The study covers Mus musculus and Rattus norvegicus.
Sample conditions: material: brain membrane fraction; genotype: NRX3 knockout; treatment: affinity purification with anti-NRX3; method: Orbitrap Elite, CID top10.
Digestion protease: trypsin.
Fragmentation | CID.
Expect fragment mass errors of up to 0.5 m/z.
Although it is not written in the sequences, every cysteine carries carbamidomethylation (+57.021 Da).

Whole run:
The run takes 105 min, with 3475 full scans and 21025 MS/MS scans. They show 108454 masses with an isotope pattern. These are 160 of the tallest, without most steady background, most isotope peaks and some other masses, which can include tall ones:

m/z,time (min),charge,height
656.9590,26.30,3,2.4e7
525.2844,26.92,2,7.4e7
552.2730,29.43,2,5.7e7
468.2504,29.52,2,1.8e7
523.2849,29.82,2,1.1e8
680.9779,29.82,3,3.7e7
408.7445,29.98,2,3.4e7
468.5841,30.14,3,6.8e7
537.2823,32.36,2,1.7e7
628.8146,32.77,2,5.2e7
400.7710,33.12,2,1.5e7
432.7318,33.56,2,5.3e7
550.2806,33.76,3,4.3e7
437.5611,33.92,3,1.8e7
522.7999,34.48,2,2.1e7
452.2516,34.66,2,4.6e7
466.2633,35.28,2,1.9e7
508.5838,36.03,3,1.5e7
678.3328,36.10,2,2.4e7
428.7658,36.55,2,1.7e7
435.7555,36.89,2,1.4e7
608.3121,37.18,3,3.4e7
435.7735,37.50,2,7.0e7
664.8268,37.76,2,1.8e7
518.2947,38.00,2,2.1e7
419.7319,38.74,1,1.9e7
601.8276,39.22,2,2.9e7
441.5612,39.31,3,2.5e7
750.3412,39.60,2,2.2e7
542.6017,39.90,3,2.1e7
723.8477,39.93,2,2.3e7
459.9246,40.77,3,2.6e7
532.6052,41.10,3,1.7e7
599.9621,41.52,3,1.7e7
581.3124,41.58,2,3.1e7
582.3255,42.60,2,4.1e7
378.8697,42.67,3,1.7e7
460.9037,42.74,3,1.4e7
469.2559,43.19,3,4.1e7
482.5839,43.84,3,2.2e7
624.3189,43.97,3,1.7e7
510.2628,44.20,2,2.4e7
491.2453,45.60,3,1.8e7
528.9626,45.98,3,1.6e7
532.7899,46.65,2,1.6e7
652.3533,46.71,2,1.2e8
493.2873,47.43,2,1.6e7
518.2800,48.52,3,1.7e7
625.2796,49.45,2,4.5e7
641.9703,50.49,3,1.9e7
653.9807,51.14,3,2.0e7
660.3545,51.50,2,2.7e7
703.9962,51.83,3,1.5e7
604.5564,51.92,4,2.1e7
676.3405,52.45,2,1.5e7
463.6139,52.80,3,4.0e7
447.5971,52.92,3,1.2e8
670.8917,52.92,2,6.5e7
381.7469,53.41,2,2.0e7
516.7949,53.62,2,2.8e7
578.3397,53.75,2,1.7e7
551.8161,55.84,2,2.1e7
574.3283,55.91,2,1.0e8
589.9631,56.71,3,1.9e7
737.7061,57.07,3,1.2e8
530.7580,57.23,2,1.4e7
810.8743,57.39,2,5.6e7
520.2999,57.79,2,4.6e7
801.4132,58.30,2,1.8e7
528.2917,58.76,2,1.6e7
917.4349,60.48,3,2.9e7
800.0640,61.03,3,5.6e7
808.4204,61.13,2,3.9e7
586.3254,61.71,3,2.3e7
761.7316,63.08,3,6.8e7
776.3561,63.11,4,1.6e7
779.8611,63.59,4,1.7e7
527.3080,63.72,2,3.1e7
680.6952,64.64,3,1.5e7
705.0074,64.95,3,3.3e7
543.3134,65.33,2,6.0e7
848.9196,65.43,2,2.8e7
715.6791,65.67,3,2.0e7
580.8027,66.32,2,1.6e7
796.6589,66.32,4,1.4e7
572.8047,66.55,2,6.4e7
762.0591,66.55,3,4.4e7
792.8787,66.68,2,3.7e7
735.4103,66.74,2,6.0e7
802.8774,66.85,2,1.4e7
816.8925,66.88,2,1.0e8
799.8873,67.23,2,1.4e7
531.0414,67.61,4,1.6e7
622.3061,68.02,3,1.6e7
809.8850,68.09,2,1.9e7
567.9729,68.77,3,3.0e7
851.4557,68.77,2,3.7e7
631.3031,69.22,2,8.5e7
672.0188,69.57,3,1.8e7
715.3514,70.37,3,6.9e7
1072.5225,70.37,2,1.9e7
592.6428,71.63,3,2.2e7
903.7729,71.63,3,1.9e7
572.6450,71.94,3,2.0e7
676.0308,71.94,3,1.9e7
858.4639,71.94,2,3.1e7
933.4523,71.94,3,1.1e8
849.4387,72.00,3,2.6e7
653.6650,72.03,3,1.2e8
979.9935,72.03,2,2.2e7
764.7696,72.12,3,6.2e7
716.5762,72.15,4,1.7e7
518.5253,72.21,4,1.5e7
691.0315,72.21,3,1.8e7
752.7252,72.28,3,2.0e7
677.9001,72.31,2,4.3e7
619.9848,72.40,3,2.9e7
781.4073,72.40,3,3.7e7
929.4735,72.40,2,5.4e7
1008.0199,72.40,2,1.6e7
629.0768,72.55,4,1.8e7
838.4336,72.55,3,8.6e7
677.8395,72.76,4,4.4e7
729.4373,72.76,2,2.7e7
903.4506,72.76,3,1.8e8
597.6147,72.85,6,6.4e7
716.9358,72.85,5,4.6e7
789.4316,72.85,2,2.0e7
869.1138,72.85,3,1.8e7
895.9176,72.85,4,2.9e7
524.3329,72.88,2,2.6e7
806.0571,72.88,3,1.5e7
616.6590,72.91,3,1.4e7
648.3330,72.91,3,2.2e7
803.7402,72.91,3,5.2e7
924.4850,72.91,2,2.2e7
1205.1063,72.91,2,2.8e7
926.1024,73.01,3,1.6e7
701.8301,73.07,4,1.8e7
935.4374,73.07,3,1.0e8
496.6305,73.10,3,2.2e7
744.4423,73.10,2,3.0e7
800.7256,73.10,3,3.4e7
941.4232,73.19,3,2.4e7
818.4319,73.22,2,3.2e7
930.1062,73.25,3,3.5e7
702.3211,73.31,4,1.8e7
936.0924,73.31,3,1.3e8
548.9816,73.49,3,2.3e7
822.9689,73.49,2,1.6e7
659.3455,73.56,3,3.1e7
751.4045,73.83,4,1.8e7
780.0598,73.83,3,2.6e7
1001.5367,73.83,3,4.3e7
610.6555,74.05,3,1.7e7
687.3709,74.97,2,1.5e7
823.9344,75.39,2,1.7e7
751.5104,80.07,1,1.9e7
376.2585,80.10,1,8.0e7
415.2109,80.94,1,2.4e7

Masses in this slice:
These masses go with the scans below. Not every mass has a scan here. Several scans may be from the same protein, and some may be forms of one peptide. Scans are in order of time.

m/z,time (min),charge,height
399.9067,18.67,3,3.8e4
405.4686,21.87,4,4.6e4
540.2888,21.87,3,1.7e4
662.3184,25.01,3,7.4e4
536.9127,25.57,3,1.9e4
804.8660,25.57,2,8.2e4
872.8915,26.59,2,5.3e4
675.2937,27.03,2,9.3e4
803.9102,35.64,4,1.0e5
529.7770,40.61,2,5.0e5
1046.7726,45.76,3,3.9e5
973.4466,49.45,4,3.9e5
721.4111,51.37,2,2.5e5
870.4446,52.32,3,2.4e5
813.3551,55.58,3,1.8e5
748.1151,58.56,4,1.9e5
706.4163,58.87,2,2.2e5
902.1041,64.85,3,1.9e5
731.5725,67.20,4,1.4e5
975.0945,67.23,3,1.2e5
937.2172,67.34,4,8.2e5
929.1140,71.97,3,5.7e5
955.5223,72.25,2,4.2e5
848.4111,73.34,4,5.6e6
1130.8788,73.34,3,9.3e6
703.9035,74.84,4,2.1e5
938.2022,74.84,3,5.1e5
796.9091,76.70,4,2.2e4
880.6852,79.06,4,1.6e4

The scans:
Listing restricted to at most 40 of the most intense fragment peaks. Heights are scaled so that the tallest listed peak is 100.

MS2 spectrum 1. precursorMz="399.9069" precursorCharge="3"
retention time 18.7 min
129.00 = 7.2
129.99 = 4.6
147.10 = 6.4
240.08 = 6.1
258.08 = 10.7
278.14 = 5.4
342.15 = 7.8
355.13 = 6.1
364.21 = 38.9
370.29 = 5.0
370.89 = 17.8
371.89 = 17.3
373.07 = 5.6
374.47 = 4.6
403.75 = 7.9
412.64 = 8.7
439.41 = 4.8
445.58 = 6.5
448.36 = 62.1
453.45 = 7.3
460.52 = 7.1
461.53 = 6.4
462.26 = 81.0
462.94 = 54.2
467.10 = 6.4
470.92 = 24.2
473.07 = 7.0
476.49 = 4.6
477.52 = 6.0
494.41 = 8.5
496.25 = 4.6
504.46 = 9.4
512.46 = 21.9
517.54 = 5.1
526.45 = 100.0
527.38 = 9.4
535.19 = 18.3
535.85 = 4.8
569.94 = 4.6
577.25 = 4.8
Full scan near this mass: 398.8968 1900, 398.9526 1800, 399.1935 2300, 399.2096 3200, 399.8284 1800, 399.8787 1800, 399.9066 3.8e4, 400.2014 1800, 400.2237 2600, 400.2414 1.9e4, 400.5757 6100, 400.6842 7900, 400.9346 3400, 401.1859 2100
Annotation: y1 +K (147.10), b6++ (364.21), b7++ +P (412.64), b8++ +V (462.26), b9++ +Q (526.45), y2-NH3 (258.08), y9-H2O++ (512.46)
Peptide: RRLEATPVQK, probability 99%
Protein: MAP7 domain-containing protein 1 (Map7d1, A2AJI0, Mus musculus)

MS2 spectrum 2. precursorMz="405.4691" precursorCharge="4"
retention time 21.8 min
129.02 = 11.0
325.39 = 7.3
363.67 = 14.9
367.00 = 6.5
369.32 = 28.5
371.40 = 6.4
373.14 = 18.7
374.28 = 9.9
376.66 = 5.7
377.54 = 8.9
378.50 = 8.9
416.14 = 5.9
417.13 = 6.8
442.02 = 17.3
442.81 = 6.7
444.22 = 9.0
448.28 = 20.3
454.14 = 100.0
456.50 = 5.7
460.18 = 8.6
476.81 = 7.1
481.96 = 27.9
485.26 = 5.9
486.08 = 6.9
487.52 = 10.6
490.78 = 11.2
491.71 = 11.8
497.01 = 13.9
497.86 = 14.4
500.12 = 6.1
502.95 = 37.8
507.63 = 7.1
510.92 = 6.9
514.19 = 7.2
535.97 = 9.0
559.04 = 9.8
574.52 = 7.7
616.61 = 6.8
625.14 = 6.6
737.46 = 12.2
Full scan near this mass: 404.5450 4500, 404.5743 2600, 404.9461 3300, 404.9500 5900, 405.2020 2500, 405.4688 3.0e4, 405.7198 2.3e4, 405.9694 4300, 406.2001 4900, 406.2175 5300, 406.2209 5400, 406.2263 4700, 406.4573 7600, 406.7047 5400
Annotation: y6++ (369.32), y8++ +HV (487.52), y10++ +SS (574.52), y12+++ +ET (460.18), b8++ (442.02), b10+++ +PH (373.14), b13+++ +EIN (491.71), y1-H2O (129.02), y4-H2O (485.26), a4 (444.22), y4 or y13+++ (502.95), b10++ or b5 (559.04)
Peptide: LKETSSHVPHEINK, probability 99%
Protein: RAS guanyl-releasing protein 1 (Rasgrp1, Q9Z1S3, Mus musculus)

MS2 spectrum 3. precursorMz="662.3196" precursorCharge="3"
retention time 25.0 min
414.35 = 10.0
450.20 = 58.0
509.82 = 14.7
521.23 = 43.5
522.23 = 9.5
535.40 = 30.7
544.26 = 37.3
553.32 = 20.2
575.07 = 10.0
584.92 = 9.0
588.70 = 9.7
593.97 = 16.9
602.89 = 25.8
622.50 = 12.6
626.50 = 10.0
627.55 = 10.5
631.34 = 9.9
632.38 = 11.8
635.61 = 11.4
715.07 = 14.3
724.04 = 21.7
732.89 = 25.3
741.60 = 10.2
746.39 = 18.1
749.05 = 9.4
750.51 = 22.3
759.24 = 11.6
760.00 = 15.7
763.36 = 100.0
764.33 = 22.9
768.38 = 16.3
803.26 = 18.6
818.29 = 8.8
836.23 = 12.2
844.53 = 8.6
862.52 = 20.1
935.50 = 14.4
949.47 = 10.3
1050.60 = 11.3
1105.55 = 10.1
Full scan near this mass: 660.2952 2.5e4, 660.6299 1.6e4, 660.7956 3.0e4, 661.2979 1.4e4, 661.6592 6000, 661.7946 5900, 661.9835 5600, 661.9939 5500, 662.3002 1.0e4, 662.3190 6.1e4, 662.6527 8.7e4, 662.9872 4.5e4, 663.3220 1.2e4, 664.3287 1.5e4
Annotation: y4 (450.20), y5 +A (521.23), y7 +NQ (763.36), y9 +SV (949.47), y10 +T (1050.60), b8 (836.23), b9 +V (935.50), b14++ (732.89), b15++ +A (768.38), y6-NH3 (632.38), y7-NH3 (746.39), b5-NH3 (544.26), b10-H2O++ (509.82), b11-H2O++ (553.32), b12-H2O++ (602.89), b14-H2O++ (724.04), y6-H2O or b6-NH3 (631.34), y8 or b17++ (862.52), y5 13C (522.23), y7 13C (764.33)
Peptide: EDSKTSTSVTSVNQASTSR, probability 90%
Protein: Gamma-aminobutyric acid type B receptor subunit 2 (Gabbr2, Q80T41, Mus musculus)

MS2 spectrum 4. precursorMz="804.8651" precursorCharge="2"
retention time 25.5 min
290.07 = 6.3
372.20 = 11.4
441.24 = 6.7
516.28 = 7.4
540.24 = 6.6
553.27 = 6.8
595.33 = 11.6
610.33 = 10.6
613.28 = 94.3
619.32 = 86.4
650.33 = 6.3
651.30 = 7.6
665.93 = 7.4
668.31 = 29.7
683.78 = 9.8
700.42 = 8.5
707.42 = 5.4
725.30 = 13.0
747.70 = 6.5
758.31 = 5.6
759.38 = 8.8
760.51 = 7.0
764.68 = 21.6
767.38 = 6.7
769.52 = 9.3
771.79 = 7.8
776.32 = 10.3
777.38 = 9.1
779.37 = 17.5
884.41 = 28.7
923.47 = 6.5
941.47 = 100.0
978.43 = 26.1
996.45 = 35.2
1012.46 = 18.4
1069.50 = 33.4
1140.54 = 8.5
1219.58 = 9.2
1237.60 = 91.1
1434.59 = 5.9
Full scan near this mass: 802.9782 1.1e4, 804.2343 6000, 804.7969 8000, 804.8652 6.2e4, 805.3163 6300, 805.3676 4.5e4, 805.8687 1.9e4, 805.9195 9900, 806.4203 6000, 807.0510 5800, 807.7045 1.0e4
Annotation: y2 +DR (290.07), y4 +PE (516.28), y5 +P (613.28), y6 +S (700.42), y8 +SP (884.41), y9 +G (941.47), y10 +A (1012.46), y11 +G (1069.50), y12 +A (1140.54), y13 +P (1237.60), y13++ (619.32), y14++ +E (683.78), y15++ +Q (747.70), y16++ +G (776.32), b4 (372.20), b6 +PA (540.24), b8 +GA (668.31), b9 +G (725.30), b12 +SPS (996.45), b16 (1434.59), y5-H2O (595.33), y7-H2O (779.37), y9-H2O (923.47), y13-H2O (1219.58), y13-H2O++ (610.33), y16-H2O++ (767.38), b8-H2O (650.33), b8-NH3 (651.30), b9-H2O (707.42), b12-H2O (978.43), a5 (441.24)
Peptide: GGQEPAGAGSPSPPEDR, probability 99%
Protein: Protocadherin 1 (Pcdh1, A0A8I5XVV3, Rattus norvegicus)

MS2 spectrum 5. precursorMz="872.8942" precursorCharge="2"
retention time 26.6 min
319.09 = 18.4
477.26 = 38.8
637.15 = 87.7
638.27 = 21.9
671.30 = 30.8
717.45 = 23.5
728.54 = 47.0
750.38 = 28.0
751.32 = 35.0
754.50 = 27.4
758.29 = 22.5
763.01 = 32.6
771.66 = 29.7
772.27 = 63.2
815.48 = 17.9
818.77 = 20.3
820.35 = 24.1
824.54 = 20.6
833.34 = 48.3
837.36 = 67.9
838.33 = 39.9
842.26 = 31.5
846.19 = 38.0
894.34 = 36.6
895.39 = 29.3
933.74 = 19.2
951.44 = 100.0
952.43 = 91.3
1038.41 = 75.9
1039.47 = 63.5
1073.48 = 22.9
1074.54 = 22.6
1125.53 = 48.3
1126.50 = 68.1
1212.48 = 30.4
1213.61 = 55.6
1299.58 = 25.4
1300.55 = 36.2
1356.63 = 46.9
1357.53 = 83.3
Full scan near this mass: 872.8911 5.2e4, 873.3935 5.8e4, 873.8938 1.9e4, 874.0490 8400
Annotation: y3 +SGR (319.09), y5 +SA (477.26), y6 +C (637.15), y7 +L (750.38), y8 +S (837.36), y9 +G (894.34), y10 +G (951.44), y11 +S (1038.41), y12 +S (1125.53), y13 +S (1212.48), y14 +S (1299.58), y15 +G (1356.63), y16++ +V (728.54), y17++ +S (772.27), y8-NH3 (820.35), b10-H2O (833.34), y6 13C (638.27), y8 13C (838.33), y11 13C (1039.47)
Peptide: TTSVGSSSSGGSLCSASGR, probability 99%
Protein: Serine/threonine-protein kinase ULK2 (Ulk2, Q9QY01, Mus musculus)

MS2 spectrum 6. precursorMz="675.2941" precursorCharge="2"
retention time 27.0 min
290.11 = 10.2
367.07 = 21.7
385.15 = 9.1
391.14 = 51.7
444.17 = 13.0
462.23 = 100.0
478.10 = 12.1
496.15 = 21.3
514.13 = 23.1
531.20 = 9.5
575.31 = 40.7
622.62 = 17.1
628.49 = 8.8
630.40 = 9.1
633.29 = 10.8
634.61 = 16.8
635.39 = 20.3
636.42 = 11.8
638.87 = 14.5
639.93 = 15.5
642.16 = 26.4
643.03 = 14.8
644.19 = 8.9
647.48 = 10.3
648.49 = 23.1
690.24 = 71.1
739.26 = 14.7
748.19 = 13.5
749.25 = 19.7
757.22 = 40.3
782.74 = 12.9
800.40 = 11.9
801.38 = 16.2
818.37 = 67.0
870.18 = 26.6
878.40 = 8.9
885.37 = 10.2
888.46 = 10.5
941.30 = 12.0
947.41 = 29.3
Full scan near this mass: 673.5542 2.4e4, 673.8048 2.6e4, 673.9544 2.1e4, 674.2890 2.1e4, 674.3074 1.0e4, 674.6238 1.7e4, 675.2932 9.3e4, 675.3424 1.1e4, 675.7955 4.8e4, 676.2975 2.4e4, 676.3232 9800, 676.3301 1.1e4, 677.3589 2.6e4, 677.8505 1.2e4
Annotation: y2 +DR (290.11), y3 +T (391.14), y4 +A (462.23), y5 +L (575.31), y6 +D (690.24), y7 +Q (818.37), y8 +E (947.41), b8 (888.46), y4-H2O (444.17), y7-H2O (800.40), y7-NH3 (801.38), b4-H2O (385.15), b5-H2O (514.13), b6-H2O (642.16), b7-H2O (757.22), b9-H2O (941.30)
Peptide: EGSEEQDLATDR, probability 99%
Protein: Pecanex-like protein 1 (Pcnx1, Q9QYC1, Mus musculus)

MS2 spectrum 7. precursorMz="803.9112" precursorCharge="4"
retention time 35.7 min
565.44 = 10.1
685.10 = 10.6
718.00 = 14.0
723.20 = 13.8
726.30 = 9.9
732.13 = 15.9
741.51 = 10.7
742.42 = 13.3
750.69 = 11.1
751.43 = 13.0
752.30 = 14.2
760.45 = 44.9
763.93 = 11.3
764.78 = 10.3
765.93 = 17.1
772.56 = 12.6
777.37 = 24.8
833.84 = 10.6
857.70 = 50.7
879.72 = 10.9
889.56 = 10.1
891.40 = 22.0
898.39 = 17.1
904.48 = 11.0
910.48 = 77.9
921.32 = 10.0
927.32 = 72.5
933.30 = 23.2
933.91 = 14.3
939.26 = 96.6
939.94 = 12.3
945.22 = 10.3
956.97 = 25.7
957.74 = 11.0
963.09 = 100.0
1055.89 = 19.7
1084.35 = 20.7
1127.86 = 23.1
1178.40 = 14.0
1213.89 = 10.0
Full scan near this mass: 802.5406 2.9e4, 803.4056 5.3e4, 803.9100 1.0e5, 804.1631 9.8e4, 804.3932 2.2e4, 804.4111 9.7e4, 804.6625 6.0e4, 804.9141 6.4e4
Annotation: y17++ (927.32), y20++ +GTV (1055.89), y21++ +G (1084.35), y21+++ (723.20), y22++ +S (1127.86), y22+++ (752.30), y23++ +T (1178.40), y24++ +A (1213.89), y26+++ +GS (857.70), y27+++ +T (891.40), y28+++ +G (910.48), y29+++ +S (939.26), y30+++ +A (963.09)
Peptide: VGGLASGTGSATSGGTVGEQSRPGAQEQLATKPR, probability 90%
Protein: Gap junction gamma-2 protein (Gjc2, Q8BQU6, Mus musculus)

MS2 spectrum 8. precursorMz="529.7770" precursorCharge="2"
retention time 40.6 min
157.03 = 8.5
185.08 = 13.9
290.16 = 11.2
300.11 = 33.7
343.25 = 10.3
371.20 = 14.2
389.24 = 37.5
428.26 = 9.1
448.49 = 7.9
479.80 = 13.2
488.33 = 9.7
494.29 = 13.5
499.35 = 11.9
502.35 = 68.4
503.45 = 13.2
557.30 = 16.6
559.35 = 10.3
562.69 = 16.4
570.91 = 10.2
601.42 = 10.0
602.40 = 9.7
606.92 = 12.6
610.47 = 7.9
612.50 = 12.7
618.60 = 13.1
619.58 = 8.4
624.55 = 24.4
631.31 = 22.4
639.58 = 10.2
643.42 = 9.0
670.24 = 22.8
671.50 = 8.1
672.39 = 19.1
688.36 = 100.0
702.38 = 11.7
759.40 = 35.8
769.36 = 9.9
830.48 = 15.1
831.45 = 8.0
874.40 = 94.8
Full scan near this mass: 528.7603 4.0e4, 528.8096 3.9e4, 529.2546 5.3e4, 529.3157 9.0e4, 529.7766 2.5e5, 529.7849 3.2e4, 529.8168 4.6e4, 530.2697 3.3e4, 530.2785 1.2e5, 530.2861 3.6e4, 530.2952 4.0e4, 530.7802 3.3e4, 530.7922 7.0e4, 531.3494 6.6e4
Annotation: y2 +DR (290.16), y3 +V (389.24), y4 +I (502.35), y5 +E (631.31), y6 +G (688.36), y7 +A (759.40), y8 +D (874.40), y9++ +L (494.29), b2 +AL (185.08), b3 +D (300.11), b4 +A (371.20), b5 +G (428.26), b6 +E (557.30), b7 +I (670.24), b8 +V (769.36), a4 (343.25), y1-H2O or a2 (157.03), y4 13C (503.45)
Peptide: ALDAGEIVDR, probability 99%
Protein: Pecanex-like protein 1 (Pcnx1, Q9QYC1, Mus musculus)

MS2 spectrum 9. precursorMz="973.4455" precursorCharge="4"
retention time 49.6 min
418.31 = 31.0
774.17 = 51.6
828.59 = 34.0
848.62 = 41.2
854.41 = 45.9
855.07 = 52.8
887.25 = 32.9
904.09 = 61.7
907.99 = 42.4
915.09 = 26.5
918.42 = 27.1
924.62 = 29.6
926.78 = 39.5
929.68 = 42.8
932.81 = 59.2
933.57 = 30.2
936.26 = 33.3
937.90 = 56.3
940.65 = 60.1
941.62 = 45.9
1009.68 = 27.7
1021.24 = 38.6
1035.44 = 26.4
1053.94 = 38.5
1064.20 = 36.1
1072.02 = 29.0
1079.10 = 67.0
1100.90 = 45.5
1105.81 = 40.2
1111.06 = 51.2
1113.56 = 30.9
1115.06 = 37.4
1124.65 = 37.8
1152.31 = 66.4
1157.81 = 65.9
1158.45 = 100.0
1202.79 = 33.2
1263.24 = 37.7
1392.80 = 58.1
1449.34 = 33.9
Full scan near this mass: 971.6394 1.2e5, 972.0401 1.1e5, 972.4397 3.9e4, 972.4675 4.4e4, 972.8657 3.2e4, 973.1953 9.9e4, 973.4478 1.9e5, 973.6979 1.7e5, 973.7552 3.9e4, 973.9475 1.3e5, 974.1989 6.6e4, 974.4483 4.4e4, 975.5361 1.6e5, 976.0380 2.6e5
Annotation: nothing assigned
Peptide: no confident match

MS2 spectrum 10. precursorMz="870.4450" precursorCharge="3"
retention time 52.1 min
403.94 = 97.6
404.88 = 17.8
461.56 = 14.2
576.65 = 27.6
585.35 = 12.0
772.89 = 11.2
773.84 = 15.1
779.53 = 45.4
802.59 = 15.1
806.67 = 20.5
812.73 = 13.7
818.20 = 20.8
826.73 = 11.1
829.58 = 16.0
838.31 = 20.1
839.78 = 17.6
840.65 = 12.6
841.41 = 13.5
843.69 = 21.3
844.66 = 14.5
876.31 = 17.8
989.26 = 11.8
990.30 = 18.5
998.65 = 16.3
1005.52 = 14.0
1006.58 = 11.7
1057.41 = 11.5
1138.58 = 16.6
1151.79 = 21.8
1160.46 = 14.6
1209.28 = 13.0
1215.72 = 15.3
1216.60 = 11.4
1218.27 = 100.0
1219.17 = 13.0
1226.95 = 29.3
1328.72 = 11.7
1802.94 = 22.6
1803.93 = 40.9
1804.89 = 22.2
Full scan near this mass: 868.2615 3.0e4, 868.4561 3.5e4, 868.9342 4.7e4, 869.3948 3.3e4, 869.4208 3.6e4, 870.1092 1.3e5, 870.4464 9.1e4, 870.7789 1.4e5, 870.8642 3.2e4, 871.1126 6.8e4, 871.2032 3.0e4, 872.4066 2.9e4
Annotation: nothing assigned
Peptide: unassigned

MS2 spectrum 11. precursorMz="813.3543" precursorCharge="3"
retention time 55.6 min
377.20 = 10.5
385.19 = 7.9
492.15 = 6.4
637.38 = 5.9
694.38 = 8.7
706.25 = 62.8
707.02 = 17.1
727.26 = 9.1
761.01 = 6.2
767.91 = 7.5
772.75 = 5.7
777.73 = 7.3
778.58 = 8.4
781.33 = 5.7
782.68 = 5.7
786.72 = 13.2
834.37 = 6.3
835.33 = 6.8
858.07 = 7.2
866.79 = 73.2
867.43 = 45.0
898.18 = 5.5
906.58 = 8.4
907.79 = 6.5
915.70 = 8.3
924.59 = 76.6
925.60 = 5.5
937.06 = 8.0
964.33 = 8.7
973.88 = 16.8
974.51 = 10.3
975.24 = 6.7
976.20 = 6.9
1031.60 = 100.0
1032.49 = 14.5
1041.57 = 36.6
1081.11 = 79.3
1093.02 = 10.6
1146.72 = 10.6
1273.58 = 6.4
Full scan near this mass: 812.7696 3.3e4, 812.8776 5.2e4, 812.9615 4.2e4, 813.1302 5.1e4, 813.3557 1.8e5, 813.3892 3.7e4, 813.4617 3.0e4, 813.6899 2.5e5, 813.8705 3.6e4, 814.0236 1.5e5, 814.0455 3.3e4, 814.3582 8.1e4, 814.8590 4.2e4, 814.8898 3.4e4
Annotation: y6 (834.37), y10 (1273.58), y10++ (637.38), y11++ +N (694.38), y12++ +F (767.91), y14++ +PT (866.79), y15++ +D (924.59), y16++ +V (973.88), y17++ +D (1031.60), y18++ +V (1081.11), b3 +NYV (377.20), b4 +D (492.15), b6 +VD (706.25), y14-H2O++ (858.07)
Peptide: NYVDVDPTFNPNIDEDYDHR, probability 90%
Protein: Pecanex-like protein 1 (Pcnx1, Q9QYC1, Mus musculus)

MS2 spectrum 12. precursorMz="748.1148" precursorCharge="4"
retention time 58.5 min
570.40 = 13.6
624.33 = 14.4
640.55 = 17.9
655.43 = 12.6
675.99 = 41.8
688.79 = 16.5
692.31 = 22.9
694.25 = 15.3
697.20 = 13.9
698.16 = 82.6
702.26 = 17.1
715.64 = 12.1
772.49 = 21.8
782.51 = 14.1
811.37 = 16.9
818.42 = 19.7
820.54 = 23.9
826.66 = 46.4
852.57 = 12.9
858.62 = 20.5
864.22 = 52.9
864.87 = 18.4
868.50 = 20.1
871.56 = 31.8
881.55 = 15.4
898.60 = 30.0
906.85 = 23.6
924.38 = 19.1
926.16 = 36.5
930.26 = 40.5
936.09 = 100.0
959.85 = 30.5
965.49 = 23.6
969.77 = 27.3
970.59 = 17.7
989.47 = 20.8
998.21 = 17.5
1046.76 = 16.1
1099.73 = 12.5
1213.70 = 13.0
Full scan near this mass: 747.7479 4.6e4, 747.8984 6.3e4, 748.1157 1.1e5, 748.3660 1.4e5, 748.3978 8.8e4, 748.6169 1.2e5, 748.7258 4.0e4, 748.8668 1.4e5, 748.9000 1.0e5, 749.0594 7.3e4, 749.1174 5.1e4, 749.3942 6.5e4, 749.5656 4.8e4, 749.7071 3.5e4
Annotation: y5 (655.43), y6 +Y (818.42), y7 +F (965.49), y10++ +NSI (640.55), y13++ +NNL (811.37), y14++ +D (868.50), y15++ +D (926.16), y16++ +S (969.77), y17++ +G (998.21), y18++ +P (1046.76), y18+++ (698.16), y21+++ +DRN (826.66), y22+++ +L (864.22), y24+++ +SQ (936.09), y25+++ +A (959.85), b8 (898.60), b11++ +PGS (570.40)
Peptide: LASQLDRNPGSDDNNLNSIFYEHLTR, probability 99%
Protein: Pecanex-like protein 1 (Pcnx1, Q9QYC1, Mus musculus)

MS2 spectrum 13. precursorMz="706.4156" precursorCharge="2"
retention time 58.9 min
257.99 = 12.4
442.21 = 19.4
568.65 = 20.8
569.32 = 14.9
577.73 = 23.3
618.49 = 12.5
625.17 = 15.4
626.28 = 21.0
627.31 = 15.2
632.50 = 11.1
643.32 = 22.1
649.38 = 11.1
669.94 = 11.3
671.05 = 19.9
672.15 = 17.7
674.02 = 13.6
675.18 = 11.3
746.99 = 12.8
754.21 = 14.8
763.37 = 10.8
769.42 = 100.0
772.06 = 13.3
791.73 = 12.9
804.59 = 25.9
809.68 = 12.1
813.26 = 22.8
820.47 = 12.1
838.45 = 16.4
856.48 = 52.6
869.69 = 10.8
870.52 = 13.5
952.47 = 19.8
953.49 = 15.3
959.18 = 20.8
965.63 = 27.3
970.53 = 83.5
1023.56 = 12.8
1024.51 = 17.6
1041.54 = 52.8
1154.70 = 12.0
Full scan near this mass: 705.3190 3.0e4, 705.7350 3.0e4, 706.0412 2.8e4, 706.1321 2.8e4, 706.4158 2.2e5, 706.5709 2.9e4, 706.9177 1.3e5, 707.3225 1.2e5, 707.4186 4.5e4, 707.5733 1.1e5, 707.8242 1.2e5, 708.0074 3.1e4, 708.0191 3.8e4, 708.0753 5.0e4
Annotation: y7 (769.42), y8 +S (856.48), y9 +N (970.53), y10 +A (1041.54), y11 +L (1154.70), y11++ (577.73), b3 +SAV (257.99), b5 +LA (442.21), b7 +NS (643.32), y8-H2O (838.45), y9-H2O (952.47), y10-H2O (1023.56), y10-NH3 (1024.51), b7-NH3 (626.28)
Peptide: SAVLANSPSLLALR, probability 99%
Protein: Pecanex-like protein 1 (Pcnx1, Q9QYC1, Mus musculus)

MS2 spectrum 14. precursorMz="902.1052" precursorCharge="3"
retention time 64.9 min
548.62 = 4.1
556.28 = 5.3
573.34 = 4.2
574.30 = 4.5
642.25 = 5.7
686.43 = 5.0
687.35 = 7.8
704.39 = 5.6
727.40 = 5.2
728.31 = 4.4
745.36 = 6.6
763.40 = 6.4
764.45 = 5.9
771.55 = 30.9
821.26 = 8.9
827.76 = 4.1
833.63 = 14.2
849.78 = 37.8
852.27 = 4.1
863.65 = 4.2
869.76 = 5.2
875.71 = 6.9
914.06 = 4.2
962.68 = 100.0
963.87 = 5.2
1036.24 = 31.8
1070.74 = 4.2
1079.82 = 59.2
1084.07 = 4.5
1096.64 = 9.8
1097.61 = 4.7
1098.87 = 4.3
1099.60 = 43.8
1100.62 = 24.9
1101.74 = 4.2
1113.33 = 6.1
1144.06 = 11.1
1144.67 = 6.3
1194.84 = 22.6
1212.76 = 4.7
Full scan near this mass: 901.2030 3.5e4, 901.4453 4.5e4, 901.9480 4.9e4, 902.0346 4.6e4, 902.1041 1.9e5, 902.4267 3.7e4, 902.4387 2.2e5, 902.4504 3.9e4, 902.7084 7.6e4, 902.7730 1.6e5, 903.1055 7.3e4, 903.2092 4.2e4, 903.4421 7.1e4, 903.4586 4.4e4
Annotation: y10 (1096.64), y15++ (771.55), y16++ +V (821.26), y17++ +W (914.06), y18++ +P (962.68), y19++ +F (1036.24), y20++ +S (1079.82), y21++ +E (1144.06), y22++ +T (1194.84), y23-H2O+++ (833.63), y10 13C (1097.61)
Peptide: STQTESFPWVGGETTPGHFVLSSPR, probability 90%
Protein: RAS guanyl-releasing protein 1 (Rasgrp1, Q9Z1S3, Mus musculus)

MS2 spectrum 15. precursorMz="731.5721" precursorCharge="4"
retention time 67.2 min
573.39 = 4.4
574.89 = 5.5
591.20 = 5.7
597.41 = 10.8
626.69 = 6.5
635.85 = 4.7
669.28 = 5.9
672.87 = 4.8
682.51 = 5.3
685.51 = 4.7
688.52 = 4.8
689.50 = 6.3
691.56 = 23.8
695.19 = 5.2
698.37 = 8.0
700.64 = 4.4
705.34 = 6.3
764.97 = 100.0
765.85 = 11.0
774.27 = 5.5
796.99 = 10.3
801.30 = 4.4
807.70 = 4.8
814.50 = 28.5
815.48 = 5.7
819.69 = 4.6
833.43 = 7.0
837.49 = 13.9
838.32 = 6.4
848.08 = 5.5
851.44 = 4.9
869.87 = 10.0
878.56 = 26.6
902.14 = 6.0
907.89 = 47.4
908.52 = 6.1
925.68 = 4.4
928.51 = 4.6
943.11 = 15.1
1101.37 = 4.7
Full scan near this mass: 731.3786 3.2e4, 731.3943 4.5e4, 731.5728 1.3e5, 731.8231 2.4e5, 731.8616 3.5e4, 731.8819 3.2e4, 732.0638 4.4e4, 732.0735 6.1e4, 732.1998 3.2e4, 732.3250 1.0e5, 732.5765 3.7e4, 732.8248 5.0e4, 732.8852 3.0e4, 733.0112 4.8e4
Annotation: y11++ (764.97), y12++ +V (814.50), y13++ +Q (878.56), y14++ +E (943.11), y21+++ (907.89), b5 (591.20), b7 +ME (851.44), b12++ (698.37), y10++ or y16+++ (691.56)
Peptide: TTPQYMEGMEQVFEQCQQFEEKR, probability 99%
Protein: Protein kinase C and casein kinase substrate in neurons protein 1 (Pacsin1, Q61644, Mus musculus)

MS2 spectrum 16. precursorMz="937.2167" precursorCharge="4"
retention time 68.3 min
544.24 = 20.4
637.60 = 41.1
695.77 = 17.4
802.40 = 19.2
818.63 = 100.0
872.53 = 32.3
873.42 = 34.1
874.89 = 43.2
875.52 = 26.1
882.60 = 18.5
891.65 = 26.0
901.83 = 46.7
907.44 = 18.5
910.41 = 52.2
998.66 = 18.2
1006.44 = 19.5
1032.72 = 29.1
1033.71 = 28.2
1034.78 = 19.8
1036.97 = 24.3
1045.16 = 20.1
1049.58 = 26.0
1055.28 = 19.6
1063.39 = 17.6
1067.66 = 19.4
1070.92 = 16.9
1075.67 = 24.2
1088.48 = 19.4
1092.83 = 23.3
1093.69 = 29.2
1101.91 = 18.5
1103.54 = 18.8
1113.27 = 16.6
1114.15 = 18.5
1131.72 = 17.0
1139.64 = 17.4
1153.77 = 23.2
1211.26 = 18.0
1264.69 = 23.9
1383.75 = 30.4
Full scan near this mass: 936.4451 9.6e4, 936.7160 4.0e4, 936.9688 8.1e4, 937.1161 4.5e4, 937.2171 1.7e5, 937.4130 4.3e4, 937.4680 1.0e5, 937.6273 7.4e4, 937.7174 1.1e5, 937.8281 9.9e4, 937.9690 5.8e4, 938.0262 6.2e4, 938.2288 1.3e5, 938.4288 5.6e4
Annotation: y7 (818.63), y8 +G (875.52), y10 +IL (1101.91), y20++ (1113.27), b9 (998.66), b21++ (1114.15), b25+++ (882.60), b8-NH3 (910.41)
Peptide: CITRELGPAGVGGRPDMSVLCSSDEILGLVCLGEK, probability 80%; alternatively something else, probability 20%
Protein: RCG58904 (rCG_58904, A6KQ60, Rattus norvegicus), if the peptide is right

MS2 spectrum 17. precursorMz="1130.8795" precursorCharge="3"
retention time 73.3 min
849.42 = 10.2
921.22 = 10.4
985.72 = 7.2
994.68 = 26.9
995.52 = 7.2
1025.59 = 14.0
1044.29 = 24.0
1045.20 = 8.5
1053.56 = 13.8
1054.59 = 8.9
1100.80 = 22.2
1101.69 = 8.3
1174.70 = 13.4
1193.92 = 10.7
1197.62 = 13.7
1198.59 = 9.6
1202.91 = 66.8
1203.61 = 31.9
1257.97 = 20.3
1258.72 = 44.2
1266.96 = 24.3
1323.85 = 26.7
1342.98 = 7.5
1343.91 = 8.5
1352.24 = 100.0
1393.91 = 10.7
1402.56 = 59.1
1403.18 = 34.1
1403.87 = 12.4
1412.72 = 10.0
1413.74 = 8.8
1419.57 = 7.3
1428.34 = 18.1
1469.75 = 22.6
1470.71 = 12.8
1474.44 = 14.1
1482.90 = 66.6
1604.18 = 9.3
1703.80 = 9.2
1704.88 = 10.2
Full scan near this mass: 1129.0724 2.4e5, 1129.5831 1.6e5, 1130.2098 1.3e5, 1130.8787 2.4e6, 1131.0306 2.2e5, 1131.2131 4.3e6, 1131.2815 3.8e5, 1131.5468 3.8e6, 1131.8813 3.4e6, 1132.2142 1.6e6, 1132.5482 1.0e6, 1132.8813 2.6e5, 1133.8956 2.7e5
Annotation: y7 (849.42), y9 +GF (1053.56), y11 +GS (1197.62), y14 +GGT (1412.72), y15 +G (1469.75), y17 +SF (1703.80), y18++ +H (921.22), y19++ +F (994.68), y20++ +V (1044.29), y21++ +L (1100.80), y23++ +GF (1202.91), y24++ +Q (1266.96), y27++ +TGL (1402.56), y30++ +DQC (1604.18), y19-H2O++ (985.72), y26-H2O++ (1342.98), y9 13C (1054.59), y11 13C (1198.59), y14 13C (1413.74), y15 13C (1470.71), y17 13C (1704.88)
Peptide: LADQCTGLQGFLVFHSFGGGTGSGFTSLLMER, probability 90%
Protein: Tubulin alpha-1A chain (Tuba1a, P68369, Mus musculus) (or a close relative)

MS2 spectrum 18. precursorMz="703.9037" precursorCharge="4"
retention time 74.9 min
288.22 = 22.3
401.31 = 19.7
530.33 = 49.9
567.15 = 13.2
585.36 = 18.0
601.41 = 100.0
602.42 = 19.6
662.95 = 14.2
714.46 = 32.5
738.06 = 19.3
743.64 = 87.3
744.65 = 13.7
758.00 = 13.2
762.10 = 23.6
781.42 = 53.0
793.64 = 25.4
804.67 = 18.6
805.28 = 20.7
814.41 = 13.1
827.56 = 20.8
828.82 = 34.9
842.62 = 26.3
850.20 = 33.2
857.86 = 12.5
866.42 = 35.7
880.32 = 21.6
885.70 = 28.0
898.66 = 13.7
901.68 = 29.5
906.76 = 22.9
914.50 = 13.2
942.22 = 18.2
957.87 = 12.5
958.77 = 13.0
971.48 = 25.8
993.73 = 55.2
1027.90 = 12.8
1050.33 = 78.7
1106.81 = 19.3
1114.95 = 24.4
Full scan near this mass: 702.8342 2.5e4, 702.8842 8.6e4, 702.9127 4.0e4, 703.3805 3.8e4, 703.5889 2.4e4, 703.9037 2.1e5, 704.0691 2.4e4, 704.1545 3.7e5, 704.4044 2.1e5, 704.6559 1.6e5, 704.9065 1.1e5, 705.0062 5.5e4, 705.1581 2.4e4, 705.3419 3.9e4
Annotation: y2 +LR (288.22), y3 +L (401.31), y4 +E (530.33), y5 +A (601.41), y6 +L (714.46), y7 +L (827.56), y8 +A (898.66), y20++ (1114.95), y23+++ +AAL (828.82), y24+++ +L (866.42), b6 (585.36), b17++ (901.68), b19++ +LA (993.73), b20++ +L (1050.33), b21++ +L (1106.81), y20+++ or b14-H2O++ (743.64), y5 13C (602.42)
Peptide: SELAALPLSVQQEHGQLLALLAELLR, probability 90%
Protein: ATP-dependent RNA helicase DHX30 (Dhx30, Q99PU8, Mus musculus)

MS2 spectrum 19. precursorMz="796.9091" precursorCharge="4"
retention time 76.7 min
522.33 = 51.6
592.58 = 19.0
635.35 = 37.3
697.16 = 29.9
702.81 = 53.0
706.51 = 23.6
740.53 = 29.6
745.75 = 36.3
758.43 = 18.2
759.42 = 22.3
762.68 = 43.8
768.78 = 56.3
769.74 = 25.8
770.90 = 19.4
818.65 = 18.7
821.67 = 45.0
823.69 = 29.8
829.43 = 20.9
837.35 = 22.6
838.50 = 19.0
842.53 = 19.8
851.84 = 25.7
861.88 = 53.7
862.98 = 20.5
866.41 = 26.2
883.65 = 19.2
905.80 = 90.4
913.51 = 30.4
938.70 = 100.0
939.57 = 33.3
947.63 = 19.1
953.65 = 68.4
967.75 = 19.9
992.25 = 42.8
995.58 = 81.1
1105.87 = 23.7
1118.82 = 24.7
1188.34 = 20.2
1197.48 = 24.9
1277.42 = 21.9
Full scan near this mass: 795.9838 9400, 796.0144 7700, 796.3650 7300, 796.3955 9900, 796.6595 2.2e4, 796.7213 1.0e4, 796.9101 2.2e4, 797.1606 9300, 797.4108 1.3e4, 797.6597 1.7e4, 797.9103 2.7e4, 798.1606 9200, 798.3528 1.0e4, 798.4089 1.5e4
Annotation: nothing assigned
Peptide: unidentified

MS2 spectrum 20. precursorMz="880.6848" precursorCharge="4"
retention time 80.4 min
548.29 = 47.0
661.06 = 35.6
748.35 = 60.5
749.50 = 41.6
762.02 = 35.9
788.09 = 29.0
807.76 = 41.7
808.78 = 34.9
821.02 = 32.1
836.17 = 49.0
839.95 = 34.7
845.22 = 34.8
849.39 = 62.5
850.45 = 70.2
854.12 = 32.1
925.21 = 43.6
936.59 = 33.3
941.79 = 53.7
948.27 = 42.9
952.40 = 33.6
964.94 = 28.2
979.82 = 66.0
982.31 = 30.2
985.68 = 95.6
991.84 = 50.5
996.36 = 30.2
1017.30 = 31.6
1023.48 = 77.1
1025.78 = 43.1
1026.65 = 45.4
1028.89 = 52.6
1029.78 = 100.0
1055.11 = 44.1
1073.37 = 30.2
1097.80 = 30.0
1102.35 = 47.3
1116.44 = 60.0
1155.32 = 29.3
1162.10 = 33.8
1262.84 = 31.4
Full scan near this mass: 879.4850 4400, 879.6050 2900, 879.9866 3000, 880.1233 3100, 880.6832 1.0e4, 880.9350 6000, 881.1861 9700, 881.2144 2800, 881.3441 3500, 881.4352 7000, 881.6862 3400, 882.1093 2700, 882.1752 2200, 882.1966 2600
Annotation: y4 (548.29), y6 +SL (748.35), y7 +T (849.39), y8 +F (996.36), b15++ (839.95), b17++ +HS (952.40), b18++ +F (1025.78), b11-NH3 (1155.32), b23-H2O+++ or b23-NH3+++ (788.09)
Peptide: KLADQCTGLQGFLVFHSFGGGTGSGFTSLLMER picked at isotope +1, probability 75%; alternatively KLADQCTGLQ[Deamidated]GFLVFHSFGGGTGSGFTSLLMER, probability 5%; alternatively KLADQ[Deamidated]CTGLQGFLVFHSFGGGTGSGFTSLLMER, probability 5%
Protein: Tubulin alpha-1A chain (Tuba1a, P68369, Mus musculus) (or a close relative)

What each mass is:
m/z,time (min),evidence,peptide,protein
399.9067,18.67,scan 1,RRLEATPVQK,Map7d1
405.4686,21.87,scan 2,LKETSSHVPHEINK,Rasgrp1
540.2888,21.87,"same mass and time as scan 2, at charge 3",LKETSSHVPHEINK,Rasgrp1
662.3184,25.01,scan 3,EDSKTSTSVTSVNQASTSR,Gabbr2
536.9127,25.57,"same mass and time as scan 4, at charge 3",GGQEPAGAGSPSPPEDR,Pcdh1
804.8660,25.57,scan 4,GGQEPAGAGSPSPPEDR,Pcdh1
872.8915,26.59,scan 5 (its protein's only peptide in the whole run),TTSVGSSSSGGSLCSASGR,Ulk2 (rests on one peptide)
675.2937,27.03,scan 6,EGSEEQDLATDR,Pcnx1
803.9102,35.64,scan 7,VGGLASGTGSATSGGTVGEQSRPGAQEQLATKPR,Gjc2
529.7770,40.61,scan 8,ALDAGEIVDR,Pcnx1
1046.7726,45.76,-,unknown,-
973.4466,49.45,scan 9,unknown,-
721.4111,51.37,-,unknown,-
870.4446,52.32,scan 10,unknown,-
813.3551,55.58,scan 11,NYVDVDPTFNPNIDEDYDHR,Pcnx1
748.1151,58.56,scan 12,LASQLDRNPGSDDNNLNSIFYEHLTR,Pcnx1
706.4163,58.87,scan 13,SAVLANSPSLLALR,Pcnx1
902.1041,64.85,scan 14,STQTESFPWVGGETTPGHFVLSSPR,Rasgrp1
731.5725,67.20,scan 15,TTPQYMEGMEQVFEQCQQFEEKR,Pacsin1
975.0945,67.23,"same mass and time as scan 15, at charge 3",TTPQYMEGMEQVFEQCQQFEEKR,Pacsin1
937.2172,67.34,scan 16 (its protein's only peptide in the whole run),CITRELGPAGVGGRPDMSVLCSSDEILGLVCLGEK (uncertain),"RCG58904 (A6KQ60), if the peptide is right (rests on one peptide)"
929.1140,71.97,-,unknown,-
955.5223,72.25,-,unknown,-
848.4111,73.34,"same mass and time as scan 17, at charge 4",LADQCTGLQGFLVFHSFGGGTGSGFTSLLMER,Tuba1a (or a close relative)
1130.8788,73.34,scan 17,LADQCTGLQGFLVFHSFGGGTGSGFTSLLMER,Tuba1a (or a close relative)
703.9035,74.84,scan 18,SELAALPLSVQQEHGQLLALLAELLR,Dhx30
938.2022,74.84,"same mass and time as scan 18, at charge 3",SELAALPLSVQQEHGQLLALLAELLR,Dhx30
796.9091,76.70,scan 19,unknown,-
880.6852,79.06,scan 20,KLADQCTGLQGFLVFHSFGGGTGSGFTSLLMER picked at isotope +1 (modification uncertain),Tuba1a (or a close relative)

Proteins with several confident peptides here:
- Scans 2 and 14: 2 peptides of RAS guanyl-releasing protein 1 (Rasgrp1, Q9Z1S3, Mus musculus). These scans cover residues 309-322 and 672-696 of its 795 residues.
- Scans 6, 8, 11, 12 and 13: 5 peptides of Pecanex-like protein 1 (Pcnx1, Q9QYC1, Mus musculus). These scans cover residues 84-93, 196-207, 1540-1565, 1737-1756 and 1904-1917 of its 2344 residues.
- Scans 17 and 20: 2 peptides of Tubulin alpha-1A chain (Tuba1a, P68369, Mus musculus). These scans cover residues 124-156 of its 451 residues. Each could also come from a close relative.